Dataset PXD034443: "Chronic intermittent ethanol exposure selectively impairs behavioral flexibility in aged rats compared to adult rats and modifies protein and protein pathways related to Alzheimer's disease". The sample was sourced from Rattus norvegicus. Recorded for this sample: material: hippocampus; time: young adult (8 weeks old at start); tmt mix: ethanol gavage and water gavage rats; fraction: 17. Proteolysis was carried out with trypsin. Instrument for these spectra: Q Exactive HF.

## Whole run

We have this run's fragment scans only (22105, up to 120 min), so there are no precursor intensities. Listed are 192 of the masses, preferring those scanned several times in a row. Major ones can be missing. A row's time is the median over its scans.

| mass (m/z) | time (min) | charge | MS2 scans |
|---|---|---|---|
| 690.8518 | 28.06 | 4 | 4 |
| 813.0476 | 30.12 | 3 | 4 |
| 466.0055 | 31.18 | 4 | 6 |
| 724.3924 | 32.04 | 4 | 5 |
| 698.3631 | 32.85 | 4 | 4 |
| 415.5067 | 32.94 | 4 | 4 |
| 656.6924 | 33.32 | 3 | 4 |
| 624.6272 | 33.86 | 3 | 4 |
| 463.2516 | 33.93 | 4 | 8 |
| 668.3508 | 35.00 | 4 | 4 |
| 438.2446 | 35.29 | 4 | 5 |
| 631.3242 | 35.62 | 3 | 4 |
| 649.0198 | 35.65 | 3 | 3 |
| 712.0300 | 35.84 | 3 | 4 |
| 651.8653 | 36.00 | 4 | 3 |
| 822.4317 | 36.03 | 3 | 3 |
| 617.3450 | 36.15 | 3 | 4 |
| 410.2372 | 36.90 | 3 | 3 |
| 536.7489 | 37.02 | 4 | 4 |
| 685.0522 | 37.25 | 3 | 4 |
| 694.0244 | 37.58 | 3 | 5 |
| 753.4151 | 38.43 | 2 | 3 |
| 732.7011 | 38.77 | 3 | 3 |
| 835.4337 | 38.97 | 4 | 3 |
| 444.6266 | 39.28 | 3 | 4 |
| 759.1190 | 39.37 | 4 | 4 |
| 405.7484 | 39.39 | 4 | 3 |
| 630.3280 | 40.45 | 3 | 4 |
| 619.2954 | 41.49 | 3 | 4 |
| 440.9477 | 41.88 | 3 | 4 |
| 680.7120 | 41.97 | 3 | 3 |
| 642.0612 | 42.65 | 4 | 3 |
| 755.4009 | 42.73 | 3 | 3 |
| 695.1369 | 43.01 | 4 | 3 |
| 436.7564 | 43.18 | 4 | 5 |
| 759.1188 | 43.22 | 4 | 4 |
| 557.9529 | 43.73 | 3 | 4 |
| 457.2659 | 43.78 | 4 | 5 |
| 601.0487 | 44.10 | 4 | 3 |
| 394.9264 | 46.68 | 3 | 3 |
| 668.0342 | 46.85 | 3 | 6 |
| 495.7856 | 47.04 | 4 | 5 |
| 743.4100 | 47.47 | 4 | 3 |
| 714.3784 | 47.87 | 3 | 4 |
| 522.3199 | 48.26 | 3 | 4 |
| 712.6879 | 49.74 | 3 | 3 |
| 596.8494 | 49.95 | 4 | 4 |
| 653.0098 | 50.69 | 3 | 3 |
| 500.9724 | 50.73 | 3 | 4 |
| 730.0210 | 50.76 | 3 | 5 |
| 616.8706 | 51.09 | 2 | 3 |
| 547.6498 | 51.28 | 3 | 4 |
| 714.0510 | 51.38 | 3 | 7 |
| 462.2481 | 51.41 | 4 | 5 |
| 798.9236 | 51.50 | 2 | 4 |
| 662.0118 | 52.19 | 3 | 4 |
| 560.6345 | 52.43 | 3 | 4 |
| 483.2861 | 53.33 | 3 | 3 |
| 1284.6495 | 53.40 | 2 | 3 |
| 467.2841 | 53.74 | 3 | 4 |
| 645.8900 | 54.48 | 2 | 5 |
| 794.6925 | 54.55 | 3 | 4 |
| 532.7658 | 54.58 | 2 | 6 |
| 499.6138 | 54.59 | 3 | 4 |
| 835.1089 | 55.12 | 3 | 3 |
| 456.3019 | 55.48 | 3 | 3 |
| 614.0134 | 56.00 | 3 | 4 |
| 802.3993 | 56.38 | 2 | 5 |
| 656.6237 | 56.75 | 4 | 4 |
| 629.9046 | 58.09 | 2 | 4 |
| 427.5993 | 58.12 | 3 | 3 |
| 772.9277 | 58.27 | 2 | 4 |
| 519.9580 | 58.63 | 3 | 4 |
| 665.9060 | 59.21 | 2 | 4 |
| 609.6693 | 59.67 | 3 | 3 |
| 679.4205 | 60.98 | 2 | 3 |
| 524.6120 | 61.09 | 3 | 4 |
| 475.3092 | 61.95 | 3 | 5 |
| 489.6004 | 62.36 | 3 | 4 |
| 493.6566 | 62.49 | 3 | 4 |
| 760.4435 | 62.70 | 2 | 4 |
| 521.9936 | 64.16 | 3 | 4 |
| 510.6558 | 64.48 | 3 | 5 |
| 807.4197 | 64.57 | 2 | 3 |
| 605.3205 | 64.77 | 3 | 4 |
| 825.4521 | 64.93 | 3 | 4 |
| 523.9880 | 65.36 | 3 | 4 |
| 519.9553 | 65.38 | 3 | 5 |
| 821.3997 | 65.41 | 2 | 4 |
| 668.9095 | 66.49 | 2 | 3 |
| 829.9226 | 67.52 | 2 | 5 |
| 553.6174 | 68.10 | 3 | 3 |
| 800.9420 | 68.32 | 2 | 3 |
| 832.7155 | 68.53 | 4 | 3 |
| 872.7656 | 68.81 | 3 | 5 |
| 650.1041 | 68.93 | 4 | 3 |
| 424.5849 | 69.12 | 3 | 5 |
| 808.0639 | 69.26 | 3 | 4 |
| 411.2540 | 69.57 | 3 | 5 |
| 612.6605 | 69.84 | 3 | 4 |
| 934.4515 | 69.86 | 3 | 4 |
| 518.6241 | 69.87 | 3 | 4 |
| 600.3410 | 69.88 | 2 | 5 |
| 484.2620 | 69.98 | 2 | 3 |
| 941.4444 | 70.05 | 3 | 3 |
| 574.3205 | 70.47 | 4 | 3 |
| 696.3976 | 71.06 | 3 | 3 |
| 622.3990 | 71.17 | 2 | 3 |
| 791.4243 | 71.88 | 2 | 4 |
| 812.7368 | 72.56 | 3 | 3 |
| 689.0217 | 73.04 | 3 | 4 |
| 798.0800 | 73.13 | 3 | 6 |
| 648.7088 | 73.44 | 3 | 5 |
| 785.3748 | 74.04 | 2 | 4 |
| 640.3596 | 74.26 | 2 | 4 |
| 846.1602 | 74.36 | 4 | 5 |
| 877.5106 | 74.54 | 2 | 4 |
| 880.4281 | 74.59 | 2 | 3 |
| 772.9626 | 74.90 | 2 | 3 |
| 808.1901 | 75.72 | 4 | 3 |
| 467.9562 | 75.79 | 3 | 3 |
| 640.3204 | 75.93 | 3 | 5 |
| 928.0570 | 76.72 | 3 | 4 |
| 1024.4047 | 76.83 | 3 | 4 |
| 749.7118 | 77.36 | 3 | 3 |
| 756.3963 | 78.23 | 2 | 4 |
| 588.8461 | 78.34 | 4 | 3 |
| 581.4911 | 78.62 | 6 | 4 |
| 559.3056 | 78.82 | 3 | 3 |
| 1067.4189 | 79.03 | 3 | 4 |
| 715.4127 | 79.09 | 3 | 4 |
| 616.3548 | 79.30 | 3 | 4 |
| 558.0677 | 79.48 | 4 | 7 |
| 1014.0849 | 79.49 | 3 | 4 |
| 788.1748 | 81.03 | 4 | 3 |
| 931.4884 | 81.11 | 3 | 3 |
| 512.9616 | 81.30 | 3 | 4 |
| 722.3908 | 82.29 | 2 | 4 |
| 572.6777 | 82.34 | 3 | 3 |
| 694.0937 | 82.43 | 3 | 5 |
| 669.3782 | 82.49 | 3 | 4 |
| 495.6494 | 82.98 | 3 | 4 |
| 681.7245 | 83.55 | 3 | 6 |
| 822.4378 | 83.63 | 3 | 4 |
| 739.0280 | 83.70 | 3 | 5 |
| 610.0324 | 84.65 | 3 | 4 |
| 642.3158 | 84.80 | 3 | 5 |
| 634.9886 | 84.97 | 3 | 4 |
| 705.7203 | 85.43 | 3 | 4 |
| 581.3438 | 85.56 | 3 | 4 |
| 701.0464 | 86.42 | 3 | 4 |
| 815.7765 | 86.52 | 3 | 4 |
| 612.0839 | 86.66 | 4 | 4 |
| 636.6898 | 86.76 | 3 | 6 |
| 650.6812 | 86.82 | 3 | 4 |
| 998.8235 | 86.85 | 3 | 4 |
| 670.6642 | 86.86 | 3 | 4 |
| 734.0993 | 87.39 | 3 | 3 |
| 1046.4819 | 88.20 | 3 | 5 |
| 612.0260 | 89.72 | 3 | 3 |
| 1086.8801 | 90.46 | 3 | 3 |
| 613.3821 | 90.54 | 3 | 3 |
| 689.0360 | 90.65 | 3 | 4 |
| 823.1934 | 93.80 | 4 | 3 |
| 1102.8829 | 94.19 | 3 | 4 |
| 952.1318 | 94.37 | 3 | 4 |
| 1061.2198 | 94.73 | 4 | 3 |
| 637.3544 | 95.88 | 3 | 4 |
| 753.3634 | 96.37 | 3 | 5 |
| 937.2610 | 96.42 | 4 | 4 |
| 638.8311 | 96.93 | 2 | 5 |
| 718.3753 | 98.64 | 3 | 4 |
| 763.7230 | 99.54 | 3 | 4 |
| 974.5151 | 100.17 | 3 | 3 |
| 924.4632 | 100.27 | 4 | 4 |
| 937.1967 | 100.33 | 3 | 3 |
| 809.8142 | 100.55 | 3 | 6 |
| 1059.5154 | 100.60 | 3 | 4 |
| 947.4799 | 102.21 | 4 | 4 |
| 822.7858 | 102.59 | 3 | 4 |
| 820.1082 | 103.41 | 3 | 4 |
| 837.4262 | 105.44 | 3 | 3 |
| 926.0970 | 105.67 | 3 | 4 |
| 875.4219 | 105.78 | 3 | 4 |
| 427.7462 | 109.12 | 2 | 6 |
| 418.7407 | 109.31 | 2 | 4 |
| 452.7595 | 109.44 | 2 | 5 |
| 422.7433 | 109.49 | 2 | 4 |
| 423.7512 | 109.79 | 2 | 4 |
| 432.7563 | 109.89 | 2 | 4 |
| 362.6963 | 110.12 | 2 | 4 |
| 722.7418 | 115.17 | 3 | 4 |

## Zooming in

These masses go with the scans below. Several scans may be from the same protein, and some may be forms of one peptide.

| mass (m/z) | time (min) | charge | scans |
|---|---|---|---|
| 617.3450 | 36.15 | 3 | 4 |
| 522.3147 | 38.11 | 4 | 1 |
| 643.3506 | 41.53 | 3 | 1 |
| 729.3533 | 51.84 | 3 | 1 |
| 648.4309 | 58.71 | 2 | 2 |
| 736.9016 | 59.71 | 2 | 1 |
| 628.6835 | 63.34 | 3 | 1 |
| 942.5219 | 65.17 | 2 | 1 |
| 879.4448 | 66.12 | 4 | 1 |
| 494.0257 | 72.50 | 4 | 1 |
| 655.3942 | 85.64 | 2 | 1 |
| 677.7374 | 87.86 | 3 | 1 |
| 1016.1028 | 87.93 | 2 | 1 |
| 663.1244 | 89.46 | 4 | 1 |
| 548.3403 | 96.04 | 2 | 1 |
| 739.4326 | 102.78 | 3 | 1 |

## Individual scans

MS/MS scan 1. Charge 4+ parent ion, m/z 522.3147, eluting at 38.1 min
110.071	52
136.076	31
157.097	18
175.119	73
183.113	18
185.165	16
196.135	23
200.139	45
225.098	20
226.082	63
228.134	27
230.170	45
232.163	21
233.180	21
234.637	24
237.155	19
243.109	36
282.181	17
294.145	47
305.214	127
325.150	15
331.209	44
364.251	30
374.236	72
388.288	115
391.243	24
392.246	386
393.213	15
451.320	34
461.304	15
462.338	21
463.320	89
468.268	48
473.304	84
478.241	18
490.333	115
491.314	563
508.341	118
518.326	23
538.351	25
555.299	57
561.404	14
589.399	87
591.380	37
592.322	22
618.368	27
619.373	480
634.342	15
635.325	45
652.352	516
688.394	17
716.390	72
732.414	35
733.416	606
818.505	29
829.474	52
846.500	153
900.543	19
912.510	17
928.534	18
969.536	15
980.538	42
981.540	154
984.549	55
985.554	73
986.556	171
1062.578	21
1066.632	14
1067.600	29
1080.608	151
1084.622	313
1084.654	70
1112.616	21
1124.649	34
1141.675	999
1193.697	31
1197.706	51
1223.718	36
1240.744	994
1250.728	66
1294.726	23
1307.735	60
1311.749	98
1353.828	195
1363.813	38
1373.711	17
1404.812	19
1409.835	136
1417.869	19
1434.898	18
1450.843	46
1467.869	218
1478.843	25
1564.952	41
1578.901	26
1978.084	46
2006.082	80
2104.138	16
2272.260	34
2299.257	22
Assignment: (+304.21)-SVQNLVGK(+304.21)PSHGVR [high, 99%]
Protein: Leucine-rich repeat-containing protein 7 (Lrrc7, P70587)
What each peak is:
175.12 y1
331.21 y3
468.27 y4
234.64 y4++
555.30 y5
652.35 y6
1084.65 y7
1141.68 y8
1240.74 y9
1353.83 y10
1467.87 y11
392.25 b1
491.31 b2
619.37 b3
733.42 b4
846.50 b5
1434.90 b8
634.34 y6-H2O
635.33 y6-NH3
1124.65 y8-NH3
1223.72 y9-NH3
1450.84 y11-NH3
1578.90 y12-NH3
473.30 b2-H2O
716.39 b4-NH3
829.47 b5-NH3
928.53 b6-NH3
1417.87 b8-NH3
364.25 a1
463.32 a2
591.38 a3
818.51 a5
157.10 int(VG)
200.14 int(VQ-CO)
225.10 int(SH)
228.13 int(VQ)
243.11 int(QN)
462.34 int(GK(+304.21)-CO)
478.24 int(PSHGV)
490.33 int(GK(+304.21))
589.40 int(VGK(+304.21))
110.07 imm. H
305.21 tag ion

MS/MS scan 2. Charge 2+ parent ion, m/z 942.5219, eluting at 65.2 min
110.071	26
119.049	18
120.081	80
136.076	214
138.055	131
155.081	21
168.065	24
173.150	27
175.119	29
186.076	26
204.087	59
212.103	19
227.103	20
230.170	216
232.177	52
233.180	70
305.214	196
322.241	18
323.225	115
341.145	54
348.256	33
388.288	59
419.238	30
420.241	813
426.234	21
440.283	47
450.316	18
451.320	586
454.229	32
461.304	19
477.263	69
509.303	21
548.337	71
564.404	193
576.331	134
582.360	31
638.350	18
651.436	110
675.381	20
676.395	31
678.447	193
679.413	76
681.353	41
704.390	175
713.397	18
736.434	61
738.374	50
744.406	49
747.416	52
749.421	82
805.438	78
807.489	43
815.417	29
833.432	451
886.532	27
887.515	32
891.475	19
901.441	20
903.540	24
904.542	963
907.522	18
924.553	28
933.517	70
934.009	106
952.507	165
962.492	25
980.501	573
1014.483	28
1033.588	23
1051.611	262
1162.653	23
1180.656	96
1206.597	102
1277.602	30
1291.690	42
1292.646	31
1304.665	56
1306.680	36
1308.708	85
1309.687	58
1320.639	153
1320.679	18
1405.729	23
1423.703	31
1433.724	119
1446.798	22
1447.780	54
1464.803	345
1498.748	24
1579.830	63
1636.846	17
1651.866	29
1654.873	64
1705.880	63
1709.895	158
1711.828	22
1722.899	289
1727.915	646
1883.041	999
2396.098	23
Assignment: (+304.21)-N(+0.98)GVQEFPENIK(+304.21) [high, 99%]
Protein: Leucine-rich repeat-containing protein 7 (Lrrc7, P70587)
What each peak is:
451.32 y1
564.40 y2
678.45 y3
807.49 y4
904.54 y5
1051.61 y6
1180.66 y7
1308.71 y8
1464.80 y10
420.24 b1
477.26 b2
576.33 b3
704.39 b4
833.43 b5
980.50 b6
1206.60 b8
1320.64 b9
1433.72 b10
886.53 y5-H2O
887.52 y5-NH3
1162.65 y7-H2O
1291.69 y8-NH3
1446.80 y10-H2O
1447.78 y10-NH3
815.42 b5-H2O
962.49 b6-H2O
548.34 a3
676.40 a4
805.44 a5
952.51 a6
1292.65 a9
1405.73 a10
933.52 precursor-H2O++
934.01 precursor-NH3++
227.10 int(PE)
341.15 int(PEN)
454.23 int(PENI)
120.08 imm. F
305.21 tag ion

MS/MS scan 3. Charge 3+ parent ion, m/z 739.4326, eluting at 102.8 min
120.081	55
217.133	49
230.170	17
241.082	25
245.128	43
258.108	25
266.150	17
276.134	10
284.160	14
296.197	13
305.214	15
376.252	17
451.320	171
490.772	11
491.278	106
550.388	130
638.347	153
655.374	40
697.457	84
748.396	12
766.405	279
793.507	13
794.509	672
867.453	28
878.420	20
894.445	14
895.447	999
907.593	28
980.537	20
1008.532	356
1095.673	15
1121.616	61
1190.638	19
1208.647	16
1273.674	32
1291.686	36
Assignment: (+304.21)-ADFQEIISTLPFVK(+304.21) [high, 99%]
Protein: Protein TANC1 (Tanc1, Q6F6B3)
What each peak is:
451.32 y1
550.39 y2
697.46 y3
794.51 y4
907.59 y5
1095.67 y7
376.25 b1
491.28 b2
638.35 b3
766.41 b4
895.45 b5
1008.53 b6
1121.62 b7
1208.65 b8
748.40 b4-H2O
878.42 b5-NH3
1190.64 b8-H2O
1291.69 b9-H2O
867.45 a5
980.54 a6
217.13 int(PF-CO)
245.13 int(PF)
258.11 int(QE)
276.13 int(FQ)
120.08 imm. F
305.21 tag ion

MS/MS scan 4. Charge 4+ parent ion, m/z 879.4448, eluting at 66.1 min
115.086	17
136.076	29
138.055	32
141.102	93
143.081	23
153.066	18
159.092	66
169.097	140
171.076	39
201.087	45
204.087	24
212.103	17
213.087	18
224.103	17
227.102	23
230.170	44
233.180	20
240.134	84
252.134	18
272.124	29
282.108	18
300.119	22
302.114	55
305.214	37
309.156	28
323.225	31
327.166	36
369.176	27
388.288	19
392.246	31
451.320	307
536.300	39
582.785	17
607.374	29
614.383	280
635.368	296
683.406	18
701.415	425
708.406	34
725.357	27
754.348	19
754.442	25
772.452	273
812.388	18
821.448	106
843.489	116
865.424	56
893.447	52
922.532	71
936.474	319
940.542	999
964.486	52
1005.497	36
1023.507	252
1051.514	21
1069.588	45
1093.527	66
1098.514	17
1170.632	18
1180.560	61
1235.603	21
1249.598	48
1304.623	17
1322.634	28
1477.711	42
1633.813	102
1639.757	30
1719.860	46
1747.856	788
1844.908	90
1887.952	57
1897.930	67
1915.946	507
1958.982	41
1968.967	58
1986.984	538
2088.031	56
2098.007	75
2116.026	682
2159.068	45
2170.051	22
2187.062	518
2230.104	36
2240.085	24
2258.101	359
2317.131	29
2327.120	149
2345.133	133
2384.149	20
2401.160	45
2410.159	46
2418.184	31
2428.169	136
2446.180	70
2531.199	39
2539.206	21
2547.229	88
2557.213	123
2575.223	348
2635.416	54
Assignment: (+304.21)-SSGVWDSPELDRNPAAEAASTEPAASYK(+304.21) [high, 99%]
Protein: Rho guanine nucleotide exchange factor 11 (Arhgef11, Q9ES67)
What each peak is:
451.32 y1
614.38 y2
701.42 y3
772.45 y4
843.49 y5
940.54 y6
1069.59 y7
1170.63 y8
392.25 b1
536.30 b3
635.37 b4
821.45 b5
936.47 b6
1023.51 b7
1249.60 b9
1477.71 b11
1633.81 b12
1747.86 b13
1844.91 b14
1915.95 b15
1986.98 b16
2116.03 b17
2187.06 b18
2258.10 b19
2345.13 b20
2446.18 b21
2575.22 b22
683.41 y3-H2O
754.44 y4-H2O
922.53 y6-H2O
1005.50 b7-H2O
865.42 b13-H2O++
1897.93 b15-H2O
1968.97 b16-H2O
2098.01 b17-H2O
2170.05 b18-NH3
2240.09 b19-H2O
2327.12 b20-H2O
2428.17 b21-H2O
2557.21 b22-H2O
607.37 a4
1719.86 a13
1887.95 a15
1958.98 a16
2088.03 a17
2159.07 a18
2230.10 a19
2317.13 a20
2418.18 a21
2547.23 a22
115.09 int(AA-CO)
141.10 int(PA-CO)
143.08 int(AA)
169.10 int(PA)
201.09 int(AE)
212.10 int(NP)
227.10 int(PE)
240.13 int(PAA)
272.12 int(AAE)
282.11 int(DSP-H2O)
300.12 int(DSP)
302.11 int(WD)
327.17 int(PAAS)
369.18 int(PAAE)
725.36 int(PELDRN)
136.08 imm. Y
159.09 imm. W
305.21 tag ion

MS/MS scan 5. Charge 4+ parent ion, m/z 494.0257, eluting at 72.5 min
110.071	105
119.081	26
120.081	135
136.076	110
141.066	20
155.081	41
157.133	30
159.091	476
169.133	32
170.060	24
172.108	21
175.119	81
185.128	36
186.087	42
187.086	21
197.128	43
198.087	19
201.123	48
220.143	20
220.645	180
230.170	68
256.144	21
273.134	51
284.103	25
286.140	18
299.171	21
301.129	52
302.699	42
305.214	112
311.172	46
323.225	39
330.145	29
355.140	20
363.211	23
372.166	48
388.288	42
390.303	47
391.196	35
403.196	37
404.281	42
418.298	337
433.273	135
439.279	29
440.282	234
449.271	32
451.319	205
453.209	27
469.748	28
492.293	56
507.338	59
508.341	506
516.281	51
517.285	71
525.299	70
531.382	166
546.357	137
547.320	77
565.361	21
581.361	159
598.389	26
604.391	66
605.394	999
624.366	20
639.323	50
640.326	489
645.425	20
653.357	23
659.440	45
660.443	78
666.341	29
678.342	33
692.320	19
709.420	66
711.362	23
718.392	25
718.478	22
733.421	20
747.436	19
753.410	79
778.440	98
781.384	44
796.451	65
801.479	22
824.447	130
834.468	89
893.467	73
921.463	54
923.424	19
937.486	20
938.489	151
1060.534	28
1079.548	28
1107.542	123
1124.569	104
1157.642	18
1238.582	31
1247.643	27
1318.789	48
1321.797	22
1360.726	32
Assignment: (+304.21)-YGDLANWMIPGK(+304.21) [high, 99%]
Protein: Succinyl-CoA:3-ketoacid coenzyme A transferase 1, mitochondrial (Oxct1, B2GV06)
What each peak is:
451.32 y1
508.34 y2
605.39 y3
718.48 y4
525.30 b2
640.33 b3
753.41 b4
824.45 b5
938.49 b6
1124.57 b7
921.46 b6-NH3
1107.54 b7-NH3
1238.58 b8-NH3
440.28 a1
796.45 a5
155.08 int(PG)
157.13 int(LA-CO)
185.13 int(LA)
186.09 int(AN)
273.13 int(NW-CO)
286.14 int(GDL)
299.17 int(LAN)
301.13 int(NW)
372.17 int(ANW)
136.08 imm. Y
159.09 imm. W
305.21 tag ion

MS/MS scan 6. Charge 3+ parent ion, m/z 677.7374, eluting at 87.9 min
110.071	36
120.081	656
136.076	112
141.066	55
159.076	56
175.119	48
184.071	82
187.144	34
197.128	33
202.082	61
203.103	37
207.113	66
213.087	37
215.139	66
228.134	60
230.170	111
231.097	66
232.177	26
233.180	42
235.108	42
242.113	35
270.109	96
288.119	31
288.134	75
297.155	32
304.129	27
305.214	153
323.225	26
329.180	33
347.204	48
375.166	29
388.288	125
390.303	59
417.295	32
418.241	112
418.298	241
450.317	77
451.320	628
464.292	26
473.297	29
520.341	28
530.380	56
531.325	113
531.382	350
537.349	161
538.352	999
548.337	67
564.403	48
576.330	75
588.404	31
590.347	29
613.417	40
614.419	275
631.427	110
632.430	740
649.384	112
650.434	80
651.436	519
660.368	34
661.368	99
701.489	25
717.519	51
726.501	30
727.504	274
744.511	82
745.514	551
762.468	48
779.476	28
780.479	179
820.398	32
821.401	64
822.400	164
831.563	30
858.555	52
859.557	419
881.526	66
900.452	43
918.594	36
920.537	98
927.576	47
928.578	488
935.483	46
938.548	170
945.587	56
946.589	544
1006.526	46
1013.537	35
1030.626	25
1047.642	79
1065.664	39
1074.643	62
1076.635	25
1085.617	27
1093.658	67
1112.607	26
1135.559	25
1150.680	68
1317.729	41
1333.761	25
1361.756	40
Assignment: (+304.21)-IITINSFGTELSK(+304.21) [fairly high, 95%]; or (+304.21)-IITLNSFGTELSK(+304.21) [very low, 5%]
Mass alone cannot separate the I and L versions.
Protein: ATPase H+ transporting V0 subunit D1 (Atp6v0d1, F7FFW7)
What each peak is (top candidate):
451.32 y1
538.35 y2
651.44 y3
780.48 y4
881.53 y5
938.55 y6
1085.62 y7
418.30 b1
531.38 b2
632.43 b3
745.51 b4
859.56 b5
946.59 b6
1093.66 b7
1150.68 b8
520.34 y2-H2O
762.47 y4-H2O
920.54 y6-H2O
614.42 b3-H2O
727.50 b4-H2O
928.58 b6-H2O
1076.64 b7-NH3
390.30 a1
717.52 a4
831.56 a5
918.59 a6
1065.66 a7
141.07 int(GT-H2O)
159.08 int(GT)
184.07 int(NS-H2O)
187.14 int(IT-CO)
197.13 int(IT-H2O)
202.08 int(NS)
203.10 int(TE-CO)
207.11 int(SF-CO)
213.09 int(TE-H2O)
215.14 int(IT)
228.13 int(IN)
231.10 int(TE)
235.11 int(SF)
270.11 int(GTE-H2O)
288.12 int(GTE)
329.18 int(TIN)
120.08 imm. F
305.21 tag ion

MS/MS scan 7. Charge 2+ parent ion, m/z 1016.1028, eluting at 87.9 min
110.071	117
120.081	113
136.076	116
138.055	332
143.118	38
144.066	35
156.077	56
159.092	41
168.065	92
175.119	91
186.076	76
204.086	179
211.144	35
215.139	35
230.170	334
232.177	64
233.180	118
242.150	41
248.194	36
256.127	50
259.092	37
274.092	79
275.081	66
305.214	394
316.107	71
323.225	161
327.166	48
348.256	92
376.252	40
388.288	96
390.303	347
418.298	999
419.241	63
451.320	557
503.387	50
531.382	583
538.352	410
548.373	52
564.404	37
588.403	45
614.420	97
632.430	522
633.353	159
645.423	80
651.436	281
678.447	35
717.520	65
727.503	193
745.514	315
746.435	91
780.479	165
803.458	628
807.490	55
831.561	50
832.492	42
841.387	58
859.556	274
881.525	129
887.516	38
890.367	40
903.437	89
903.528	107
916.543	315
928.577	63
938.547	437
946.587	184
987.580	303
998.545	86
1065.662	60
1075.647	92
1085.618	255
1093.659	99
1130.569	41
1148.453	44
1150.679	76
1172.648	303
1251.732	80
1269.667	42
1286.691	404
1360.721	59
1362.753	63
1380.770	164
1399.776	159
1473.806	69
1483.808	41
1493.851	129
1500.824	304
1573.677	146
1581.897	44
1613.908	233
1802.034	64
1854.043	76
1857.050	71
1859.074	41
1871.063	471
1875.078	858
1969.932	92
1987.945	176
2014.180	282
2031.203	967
Same neutral mass as scan 6, at another charge and at about the same time. Recurring here: that scan's b8, y1, y2, y3, y4, y5, y6 and y7.
Assignment: (+304.21)-IITINSFGTELSK(+304.21) [fairly high, 95%]; or (+304.21)-IITLNSFGTELSK(+304.21) [very low, 5%]
Mass alone cannot separate the I and L versions.
Protein: ATPase H+ transporting V0 subunit D1 (Atp6v0d1, F7FFW7)
What each peak is (top candidate):
451.32 y1
538.35 y2
651.44 y3
780.48 y4
881.53 y5
938.55 y6
1085.62 y7
1172.65 y8
1286.69 y9
1399.78 y10
1500.82 y11
1613.91 y12
418.30 b1
531.38 b2
632.43 b3
745.51 b4
859.56 b5
946.59 b6
1093.66 b7
1150.68 b8
1251.73 b9
1380.77 b10
1493.85 b11
1269.67 y9-NH3
1483.81 y11-NH3
614.42 b3-H2O
727.50 b4-H2O
928.58 b6-H2O
1075.65 b7-H2O
1362.75 b10-H2O
390.30 a1
503.39 a2
717.52 a4
831.56 a5
1065.66 a7
2031.20 precursor
215.14 int(IT)
120.08 imm. F
305.21 tag ion

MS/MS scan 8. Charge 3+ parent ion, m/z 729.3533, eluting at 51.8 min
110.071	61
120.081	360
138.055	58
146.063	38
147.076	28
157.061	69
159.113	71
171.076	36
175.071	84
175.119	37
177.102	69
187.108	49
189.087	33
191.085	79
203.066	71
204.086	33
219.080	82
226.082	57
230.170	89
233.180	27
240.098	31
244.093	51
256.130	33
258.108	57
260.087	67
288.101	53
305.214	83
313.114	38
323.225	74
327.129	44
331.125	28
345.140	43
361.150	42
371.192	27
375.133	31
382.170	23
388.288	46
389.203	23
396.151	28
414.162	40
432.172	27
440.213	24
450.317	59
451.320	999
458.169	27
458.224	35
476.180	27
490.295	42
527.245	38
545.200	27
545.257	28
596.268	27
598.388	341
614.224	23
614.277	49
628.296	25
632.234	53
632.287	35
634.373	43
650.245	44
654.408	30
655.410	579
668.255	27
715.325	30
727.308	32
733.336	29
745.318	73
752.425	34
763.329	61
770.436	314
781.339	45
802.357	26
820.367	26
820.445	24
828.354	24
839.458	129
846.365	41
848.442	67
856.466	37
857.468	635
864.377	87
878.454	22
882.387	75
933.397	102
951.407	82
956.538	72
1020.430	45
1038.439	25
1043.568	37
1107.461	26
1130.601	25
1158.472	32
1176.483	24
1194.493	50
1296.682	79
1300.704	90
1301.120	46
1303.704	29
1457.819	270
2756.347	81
Assignment: MSSSTSSLTSSSSVSDGFK(+304.21) [high, 99%]
Protein: Protein TANC1 (Tanc1, Q6F6B3)
What each peak is:
451.32 y1
598.39 y2
655.41 y3
770.44 y4
857.47 y5
956.54 y6
1043.57 y7
1130.60 y8
219.08 b2
668.26 b7
781.34 b8
882.39 b9
752.43 y4-H2O
839.46 y5-H2O
288.10 b3-H2O
375.13 b4-H2O
476.18 b5-H2O
650.25 b7-H2O
763.33 b8-H2O
864.38 b9-H2O
951.41 b10-H2O
1038.44 b11-H2O
191.09 a2
147.08 int(SS-CO)
157.06 int(SS-H2O)
159.11 int(SV-CO)
171.08 int(ST-H2O)
175.07 int(SS)
187.11 int(SV)
189.09 int(ST)
203.07 int(SD)
260.09 int(SDG)
389.20 int(TSSL)
120.08 imm. F
305.21 tag ion

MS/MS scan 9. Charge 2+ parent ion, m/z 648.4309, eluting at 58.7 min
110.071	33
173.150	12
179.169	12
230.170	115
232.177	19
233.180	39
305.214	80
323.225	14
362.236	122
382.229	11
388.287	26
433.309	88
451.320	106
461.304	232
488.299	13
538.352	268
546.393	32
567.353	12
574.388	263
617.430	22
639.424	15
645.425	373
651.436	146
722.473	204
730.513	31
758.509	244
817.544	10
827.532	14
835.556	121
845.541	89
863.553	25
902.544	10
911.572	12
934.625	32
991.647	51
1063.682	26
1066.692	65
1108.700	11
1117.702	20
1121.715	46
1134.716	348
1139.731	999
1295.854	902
Assignment: (+304.21)-GVIAISK(+304.21) [high, 99%]
Protein: Leucine-rich repeat-containing protein 7 (Lrrc7, P70587)
What each peak is:
451.32 y1
538.35 y2
651.44 y3
722.47 y4
835.56 y5
934.63 y6
362.24 b1
461.30 b2
574.39 b3
645.43 b4
758.51 b5
845.54 b6
817.54 y5-H2O
827.53 b6-H2O
433.31 a2
546.39 a3
617.43 a4
730.51 a5
639.42 precursor-H2O++
1295.85 precursor
305.21 tag ion

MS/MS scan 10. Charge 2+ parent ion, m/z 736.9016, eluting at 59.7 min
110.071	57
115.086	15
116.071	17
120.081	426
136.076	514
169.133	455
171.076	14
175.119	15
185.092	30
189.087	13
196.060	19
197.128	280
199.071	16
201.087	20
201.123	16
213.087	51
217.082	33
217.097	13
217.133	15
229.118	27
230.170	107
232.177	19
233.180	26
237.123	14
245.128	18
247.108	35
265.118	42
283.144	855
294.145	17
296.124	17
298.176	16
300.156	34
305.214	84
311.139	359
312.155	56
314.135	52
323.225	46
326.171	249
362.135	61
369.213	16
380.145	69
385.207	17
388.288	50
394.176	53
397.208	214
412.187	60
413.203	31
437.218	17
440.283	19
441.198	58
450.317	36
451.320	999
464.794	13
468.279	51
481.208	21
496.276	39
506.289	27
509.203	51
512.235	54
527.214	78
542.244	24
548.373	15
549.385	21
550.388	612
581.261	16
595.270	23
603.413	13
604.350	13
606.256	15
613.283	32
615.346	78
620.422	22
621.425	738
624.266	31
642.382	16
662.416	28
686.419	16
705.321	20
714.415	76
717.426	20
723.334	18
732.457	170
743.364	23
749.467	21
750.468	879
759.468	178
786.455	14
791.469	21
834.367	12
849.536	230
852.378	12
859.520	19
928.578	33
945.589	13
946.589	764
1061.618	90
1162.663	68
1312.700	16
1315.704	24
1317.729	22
Assignment: FYTDPVEAVK(+304.21) [high, 99%]
Protein: Succinyl-CoA:3-ketoacid coenzyme A transferase 1, mitochondrial (Oxct1, B2GV06)
What each peak is:
451.32 y1
550.39 y2
621.43 y3
750.47 y4
849.54 y5
946.59 y6
1061.62 y7
1162.66 y8
311.14 b2
412.19 b3
527.21 b4
624.27 b5
723.33 b6
852.38 b7
603.41 y3-H2O
732.46 y4-H2O
928.58 y6-H2O
464.79 y6-H2O++
394.18 b3-H2O
509.20 b4-H2O
606.26 b5-H2O
705.32 b6-H2O
834.37 b7-H2O
283.14 a2
169.13 int(PV-CO)
185.09 int(DP-CO)
189.09 int(TD-CO)
197.13 int(PV)
199.07 int(TD-H2O)
201.09 int(EA)
201.12 int(VE-CO)
213.09 int(DP)
217.08 int(TD)
229.12 int(VE)
237.12 int(YT-CO)
247.11 int(YT-H2O)
265.12 int(YT)
296.12 int(TDP-H2O)
300.16 int(VEA)
312.16 int(DPV)
314.14 int(TDP)
326.17 int(PVE)
362.14 int(YTD-H2O)
380.15 int(YTD)
397.21 int(PVEA)
413.20 int(TDPV)
441.20 int(DPVE)
496.28 int(PVEAV)
120.08 imm. F
136.08 imm. Y
305.21 tag ion

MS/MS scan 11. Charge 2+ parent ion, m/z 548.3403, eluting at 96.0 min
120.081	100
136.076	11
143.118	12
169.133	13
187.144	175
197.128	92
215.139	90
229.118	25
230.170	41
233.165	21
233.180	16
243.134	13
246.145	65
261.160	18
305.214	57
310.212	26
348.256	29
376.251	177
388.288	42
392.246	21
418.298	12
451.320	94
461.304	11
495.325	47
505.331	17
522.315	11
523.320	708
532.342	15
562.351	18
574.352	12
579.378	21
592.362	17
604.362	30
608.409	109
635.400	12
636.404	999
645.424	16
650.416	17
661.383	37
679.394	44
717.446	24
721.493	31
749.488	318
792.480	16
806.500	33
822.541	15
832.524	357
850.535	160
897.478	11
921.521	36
Assignment: (+304.21)-AFIITIN [fairly high, 90%]
Protein: ATPase H+ transporting V0 subunit D1 (Atp6v0d1, F7FFW7)
What each peak is:
246.15 y2
376.25 b1
523.32 b2
636.40 b3
749.49 b4
850.54 b5
229.12 y2-NH3
832.52 b5-H2O
348.26 a1
495.33 a2
608.41 a3
721.49 a4
822.54 a5
187.14 int(IT-CO)
197.13 int(IT-H2O)
215.14 int(IT)
233.17 int(FI-CO)
261.16 int(FI)
120.08 imm. F
305.21 tag ion

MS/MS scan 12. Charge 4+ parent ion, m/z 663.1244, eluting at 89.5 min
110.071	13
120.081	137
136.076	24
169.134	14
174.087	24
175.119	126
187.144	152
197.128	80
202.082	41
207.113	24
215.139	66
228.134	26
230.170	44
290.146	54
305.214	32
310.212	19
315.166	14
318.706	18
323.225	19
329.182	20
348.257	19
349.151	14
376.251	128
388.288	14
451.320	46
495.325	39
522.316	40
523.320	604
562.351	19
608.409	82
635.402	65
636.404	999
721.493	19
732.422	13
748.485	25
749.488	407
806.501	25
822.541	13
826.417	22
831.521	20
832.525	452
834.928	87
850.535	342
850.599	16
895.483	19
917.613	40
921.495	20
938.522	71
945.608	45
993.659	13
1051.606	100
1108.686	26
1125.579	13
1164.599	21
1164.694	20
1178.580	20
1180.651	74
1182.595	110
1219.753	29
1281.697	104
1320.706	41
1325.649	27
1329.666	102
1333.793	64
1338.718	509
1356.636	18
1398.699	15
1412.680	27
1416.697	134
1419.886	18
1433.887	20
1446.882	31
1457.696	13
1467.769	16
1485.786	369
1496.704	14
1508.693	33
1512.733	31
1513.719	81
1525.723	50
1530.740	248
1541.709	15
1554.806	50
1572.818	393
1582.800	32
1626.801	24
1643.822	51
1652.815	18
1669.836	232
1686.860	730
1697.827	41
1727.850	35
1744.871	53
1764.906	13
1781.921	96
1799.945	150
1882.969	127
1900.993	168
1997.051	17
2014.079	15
Against scan 11, this peptide measures about 1553.80 Da heavier. The peaks in common include scan 11's b1, b2, b3, b4 and b5. Moved by the same mass: scan 11's y2 to 1799.95 (y13 here).
Assignment: (+304.21)-AFIITINSFGTELSK(+304.21)EDR [high, 99%]
Protein: ATPase H+ transporting V0 subunit D1 (Atp6v0d1, F7FFW7)
What each peak is:
175.12 y1
290.15 y2
938.52 y5
1051.61 y6
1180.65 y7
1281.70 y8
1338.72 y9
1485.79 y10
1572.82 y11
1686.86 y12
1799.95 y13
1900.99 y14
2014.08 y15
376.25 b1
523.32 b2
636.40 b3
749.49 b4
850.54 b5
1164.69 b8
921.50 y5-NH3
1320.71 y9-H2O
1467.77 y10-H2O
1554.81 y11-H2O
1669.84 y12-NH3
834.93 y12-H2O++
1781.92 y13-H2O
1882.97 y14-H2O
1997.05 y15-NH3
832.53 b5-H2O
945.61 b6-H2O
348.26 a1
495.33 a2
608.41 a3
721.49 a4
822.54 a5
174.09 int(NS-CO)
187.14 int(IT-CO)
197.13 int(IT-H2O)
202.08 int(NS)
215.14 int(IT)
228.13 int(IN)
315.17 int(INS)
329.18 int(TIN)
349.15 int(NSF)
562.35 int(K(+304.21)E)
120.08 imm. F
305.21 tag ion

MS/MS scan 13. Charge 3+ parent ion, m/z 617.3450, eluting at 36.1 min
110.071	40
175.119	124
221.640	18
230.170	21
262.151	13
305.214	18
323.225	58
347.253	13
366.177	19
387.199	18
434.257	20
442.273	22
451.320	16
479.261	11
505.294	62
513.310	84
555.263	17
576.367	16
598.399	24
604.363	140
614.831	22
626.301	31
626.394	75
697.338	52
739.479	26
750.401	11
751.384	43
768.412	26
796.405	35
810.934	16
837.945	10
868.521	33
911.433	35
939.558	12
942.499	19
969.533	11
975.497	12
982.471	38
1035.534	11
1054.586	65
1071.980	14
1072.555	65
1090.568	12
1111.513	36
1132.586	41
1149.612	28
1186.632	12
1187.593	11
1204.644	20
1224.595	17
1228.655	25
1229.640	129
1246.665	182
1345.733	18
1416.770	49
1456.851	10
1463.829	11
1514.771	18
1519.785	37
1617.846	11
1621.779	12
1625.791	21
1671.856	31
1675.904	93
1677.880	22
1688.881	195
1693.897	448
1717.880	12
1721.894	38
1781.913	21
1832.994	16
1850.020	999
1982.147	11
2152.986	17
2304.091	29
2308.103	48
Assignment: (+304.21)-EAVPPGNLPQRPDR [high, 99%]
Protein: Leucine-rich repeat-containing protein 7 (Lrrc7, P70587)
What each peak is:
175.12 y1
387.20 y3
768.41 y6
1149.61 y10
1246.67 y11
1345.73 y12
1416.77 y13
434.26 b1
505.29 b2
604.36 b3
969.53 b7
1463.83 b11
1675.90 b13
750.40 y6-H2O
751.38 y6-NH3
1035.53 y9-NH3
1132.59 y10-NH3
1228.66 y11-H2O
1229.64 y11-NH3
614.83 y11-H2O++
576.37 a3
1850.02 precursor
366.18 int(PPGN)
479.26 int(PPGNL)
305.21 tag ion

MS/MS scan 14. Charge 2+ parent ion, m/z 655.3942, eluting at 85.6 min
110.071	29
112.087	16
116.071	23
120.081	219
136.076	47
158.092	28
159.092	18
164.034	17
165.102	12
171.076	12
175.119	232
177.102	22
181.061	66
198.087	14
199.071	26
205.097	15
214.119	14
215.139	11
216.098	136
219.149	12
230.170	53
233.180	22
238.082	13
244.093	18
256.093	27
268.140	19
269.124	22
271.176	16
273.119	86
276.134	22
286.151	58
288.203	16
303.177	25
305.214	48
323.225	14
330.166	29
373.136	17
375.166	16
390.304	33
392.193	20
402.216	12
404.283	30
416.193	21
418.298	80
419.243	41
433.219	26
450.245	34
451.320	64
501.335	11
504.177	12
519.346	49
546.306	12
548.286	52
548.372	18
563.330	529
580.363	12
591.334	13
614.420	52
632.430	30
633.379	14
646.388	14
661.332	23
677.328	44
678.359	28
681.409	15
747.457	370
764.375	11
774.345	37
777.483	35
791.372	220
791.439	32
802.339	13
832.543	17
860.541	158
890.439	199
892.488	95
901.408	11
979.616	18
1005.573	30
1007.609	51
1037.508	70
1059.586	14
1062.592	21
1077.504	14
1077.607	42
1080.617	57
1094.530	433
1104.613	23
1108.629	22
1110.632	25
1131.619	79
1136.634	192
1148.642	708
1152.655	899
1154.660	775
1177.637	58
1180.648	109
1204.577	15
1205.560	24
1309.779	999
Assignment: (+304.21)-LTLDLFQR [high, 99%]
Protein: Protein TANC1 (Tanc1, Q6F6B3)
What each peak is:
175.12 y1
303.18 y2
450.25 y3
563.33 y4
678.36 y5
791.44 y6
892.49 y7
418.30 b1
519.35 b2
632.43 b3
747.46 b4
860.54 b5
1007.61 b6
158.09 y1-NH3
286.15 y2-NH3
433.22 y3-NH3
546.31 y4-NH3
661.33 y5-NH3
501.34 b2-H2O
614.42 b3-H2O
390.30 a1
832.54 a5
979.62 a6
646.39 precursor-H2O++
1309.78 precursor
330.17 int(TLD)
112.09 imm. R-NH3
120.08 imm. F
305.21 tag ion

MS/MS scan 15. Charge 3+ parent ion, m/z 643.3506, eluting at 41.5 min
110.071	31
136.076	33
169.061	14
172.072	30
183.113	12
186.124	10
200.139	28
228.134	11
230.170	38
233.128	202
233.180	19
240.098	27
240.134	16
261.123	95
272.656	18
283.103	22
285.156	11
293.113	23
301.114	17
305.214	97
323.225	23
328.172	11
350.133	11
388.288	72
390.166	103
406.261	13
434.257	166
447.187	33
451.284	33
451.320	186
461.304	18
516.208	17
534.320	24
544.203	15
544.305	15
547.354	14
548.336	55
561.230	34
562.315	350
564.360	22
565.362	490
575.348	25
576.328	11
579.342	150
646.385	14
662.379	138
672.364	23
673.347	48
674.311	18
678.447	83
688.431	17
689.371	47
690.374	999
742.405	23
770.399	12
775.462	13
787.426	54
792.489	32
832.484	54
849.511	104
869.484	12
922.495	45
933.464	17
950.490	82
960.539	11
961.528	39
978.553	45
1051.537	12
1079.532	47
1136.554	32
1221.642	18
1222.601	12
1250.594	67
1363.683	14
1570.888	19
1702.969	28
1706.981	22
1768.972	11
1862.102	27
Assignment: (+304.21)-EQQPYEGNINK(+304.21) [high, 99%]
Protein: Leucine-rich repeat-containing protein 7 (Lrrc7, P70587)
What each peak is:
451.32 y1
565.36 y2
678.45 y3
792.49 y4
849.51 y5
978.55 y6
434.26 b1
562.32 b2
690.37 b3
787.43 b4
950.49 b5
1079.53 b6
1136.55 b7
1250.59 b8
1363.68 b9
547.35 y2-H2O
548.34 y2-NH3
775.46 y4-NH3
832.48 y5-NH3
960.54 y6-H2O
961.53 y6-NH3
1221.64 y8-NH3
544.31 b2-H2O
672.36 b3-H2O
673.35 b3-NH3
770.40 b4-NH3
933.46 b5-NH3
406.26 a1
534.32 a2
662.38 a3
922.50 a5
1051.54 a6
1222.60 a8
172.07 int(GN)
200.14 int(NI-CO)
228.13 int(NI)
233.13 int(PY-CO)
261.12 int(PY)
283.10 int(EGN-H2O)
285.16 int(GNI)
293.11 int(YE)
301.11 int(EGN)
350.13 int(YEG)
390.17 int(PYE)
447.19 int(PYEG)
561.23 int(PYEGN)
674.31 int(PYEGNI)
136.08 imm. Y
305.21 tag ion

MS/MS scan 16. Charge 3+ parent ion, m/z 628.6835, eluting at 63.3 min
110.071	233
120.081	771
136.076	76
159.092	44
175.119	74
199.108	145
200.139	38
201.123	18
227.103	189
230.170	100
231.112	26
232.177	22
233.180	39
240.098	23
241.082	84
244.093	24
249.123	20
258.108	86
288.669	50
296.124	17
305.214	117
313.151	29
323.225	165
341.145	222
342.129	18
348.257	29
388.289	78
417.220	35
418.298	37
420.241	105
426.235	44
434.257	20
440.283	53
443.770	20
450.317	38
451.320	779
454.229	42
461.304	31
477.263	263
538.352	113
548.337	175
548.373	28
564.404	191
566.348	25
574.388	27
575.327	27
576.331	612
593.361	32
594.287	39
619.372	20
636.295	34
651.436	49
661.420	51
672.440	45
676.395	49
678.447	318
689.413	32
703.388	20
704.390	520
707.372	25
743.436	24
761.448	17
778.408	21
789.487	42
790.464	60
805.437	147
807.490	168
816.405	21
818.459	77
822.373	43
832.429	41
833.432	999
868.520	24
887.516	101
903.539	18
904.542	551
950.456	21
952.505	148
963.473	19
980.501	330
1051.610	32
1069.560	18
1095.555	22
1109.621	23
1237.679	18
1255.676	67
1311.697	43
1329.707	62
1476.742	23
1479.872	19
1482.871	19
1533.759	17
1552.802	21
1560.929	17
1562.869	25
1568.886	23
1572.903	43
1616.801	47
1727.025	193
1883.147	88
Same neutral mass as scan 2, at another charge, but 2 min earlier. Shared peaks include that scan's b5, b6, y1, y2, y3, y4, y5 and y6.
Assignment: (+304.21)-N(+0.98)GVQEFPENIK(+304.21) [high, 99%]
Protein: Leucine-rich repeat-containing protein 7 (Lrrc7, P70587)
What each peak is:
451.32 y1
564.40 y2
678.45 y3
807.49 y4
904.54 y5
1051.61 y6
420.24 b1
477.26 b2
576.33 b3
704.39 b4
833.43 b5
980.50 b6
661.42 y3-NH3
790.46 y4-NH3
887.52 y5-NH3
443.77 y5-H2O++
816.41 b5-NH3
963.47 b6-NH3
548.34 a3
676.40 a4
805.44 a5
952.51 a6
199.11 int(PE-CO)
227.10 int(PE)
240.10 int(QE-H2O)
244.09 int(EN)
258.11 int(QE)
341.15 int(PEN)
454.23 int(PENI)
120.08 imm. F
305.21 tag ion

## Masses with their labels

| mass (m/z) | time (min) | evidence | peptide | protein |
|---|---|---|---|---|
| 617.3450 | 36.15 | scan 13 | (+304.21)-EAVPPGNLPQRPDR | Lrrc7 |
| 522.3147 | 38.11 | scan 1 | (+304.21)-SVQNLVGK(+304.21)PSHGVR | Lrrc7 |
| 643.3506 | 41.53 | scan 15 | (+304.21)-EQQPYEGNINK(+304.21) | Lrrc7 |
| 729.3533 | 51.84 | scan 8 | MSSSTSSLTSSSSVSDGFK(+304.21) | Tanc1 |
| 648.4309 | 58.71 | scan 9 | (+304.21)-GVIAISK(+304.21) | Lrrc7 |
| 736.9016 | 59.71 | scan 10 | FYTDPVEAVK(+304.21) | Oxct1 |
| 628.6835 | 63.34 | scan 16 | (+304.21)-N(+0.98)GVQEFPENIK(+304.21) | Lrrc7 |
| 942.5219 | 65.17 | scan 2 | (+304.21)-N(+0.98)GVQEFPENIK(+304.21) | Lrrc7 |
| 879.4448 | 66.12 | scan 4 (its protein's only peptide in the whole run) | (+304.21)-SSGVWDSPELDRNPAAEAASTEPAASYK(+304.21) | Arhgef11 (rests on one peptide) |
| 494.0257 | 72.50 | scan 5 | (+304.21)-YGDLANWMIPGK(+304.21) | Oxct1 |
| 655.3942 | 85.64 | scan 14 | (+304.21)-LTLDLFQR | Tanc1 |
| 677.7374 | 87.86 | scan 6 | (+304.21)-IITINSFGTELSK(+304.21) | Atp6v0d1 |
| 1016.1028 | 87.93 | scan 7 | (+304.21)-IITINSFGTELSK(+304.21) | Atp6v0d1 |
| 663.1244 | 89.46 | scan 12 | (+304.21)-AFIITINSFGTELSK(+304.21)EDR | Atp6v0d1 |
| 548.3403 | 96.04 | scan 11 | (+304.21)-AFIITIN | Atp6v0d1 |
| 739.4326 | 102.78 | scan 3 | (+304.21)-ADFQEIISTLPFVK(+304.21) | Tanc1 |

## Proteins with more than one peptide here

- Scans 1, 2, 9, 13, 15 and 16: 5 peptides of Leucine-rich repeat-containing protein 7 (Lrrc7, P70587). These scans cover residues 102-112, 582-595, 744-757, 921-927 and 1345-1355 of its 1490 residues.
- Scans 3, 8 and 14: 3 peptides of Protein TANC1 (Tanc1, Q6F6B3). These scans cover residues 621-634, 699-706 and 1665-1683 of its 1849 residues.
- Scans 5 and 10: 2 peptides of Succinyl-CoA:3-ketoacid coenzyme A transferase 1, mitochondrial (Oxct1, B2GV06). These scans cover residues 42-51 and 407-418 of its 520 residues.
- Scans 6, 7, 11 and 12: 3 peptides of ATPase H+ transporting V0 subunit D1 (Atp6v0d1, F7FFW7). These scans cover residues 282-299 of its 413 residues.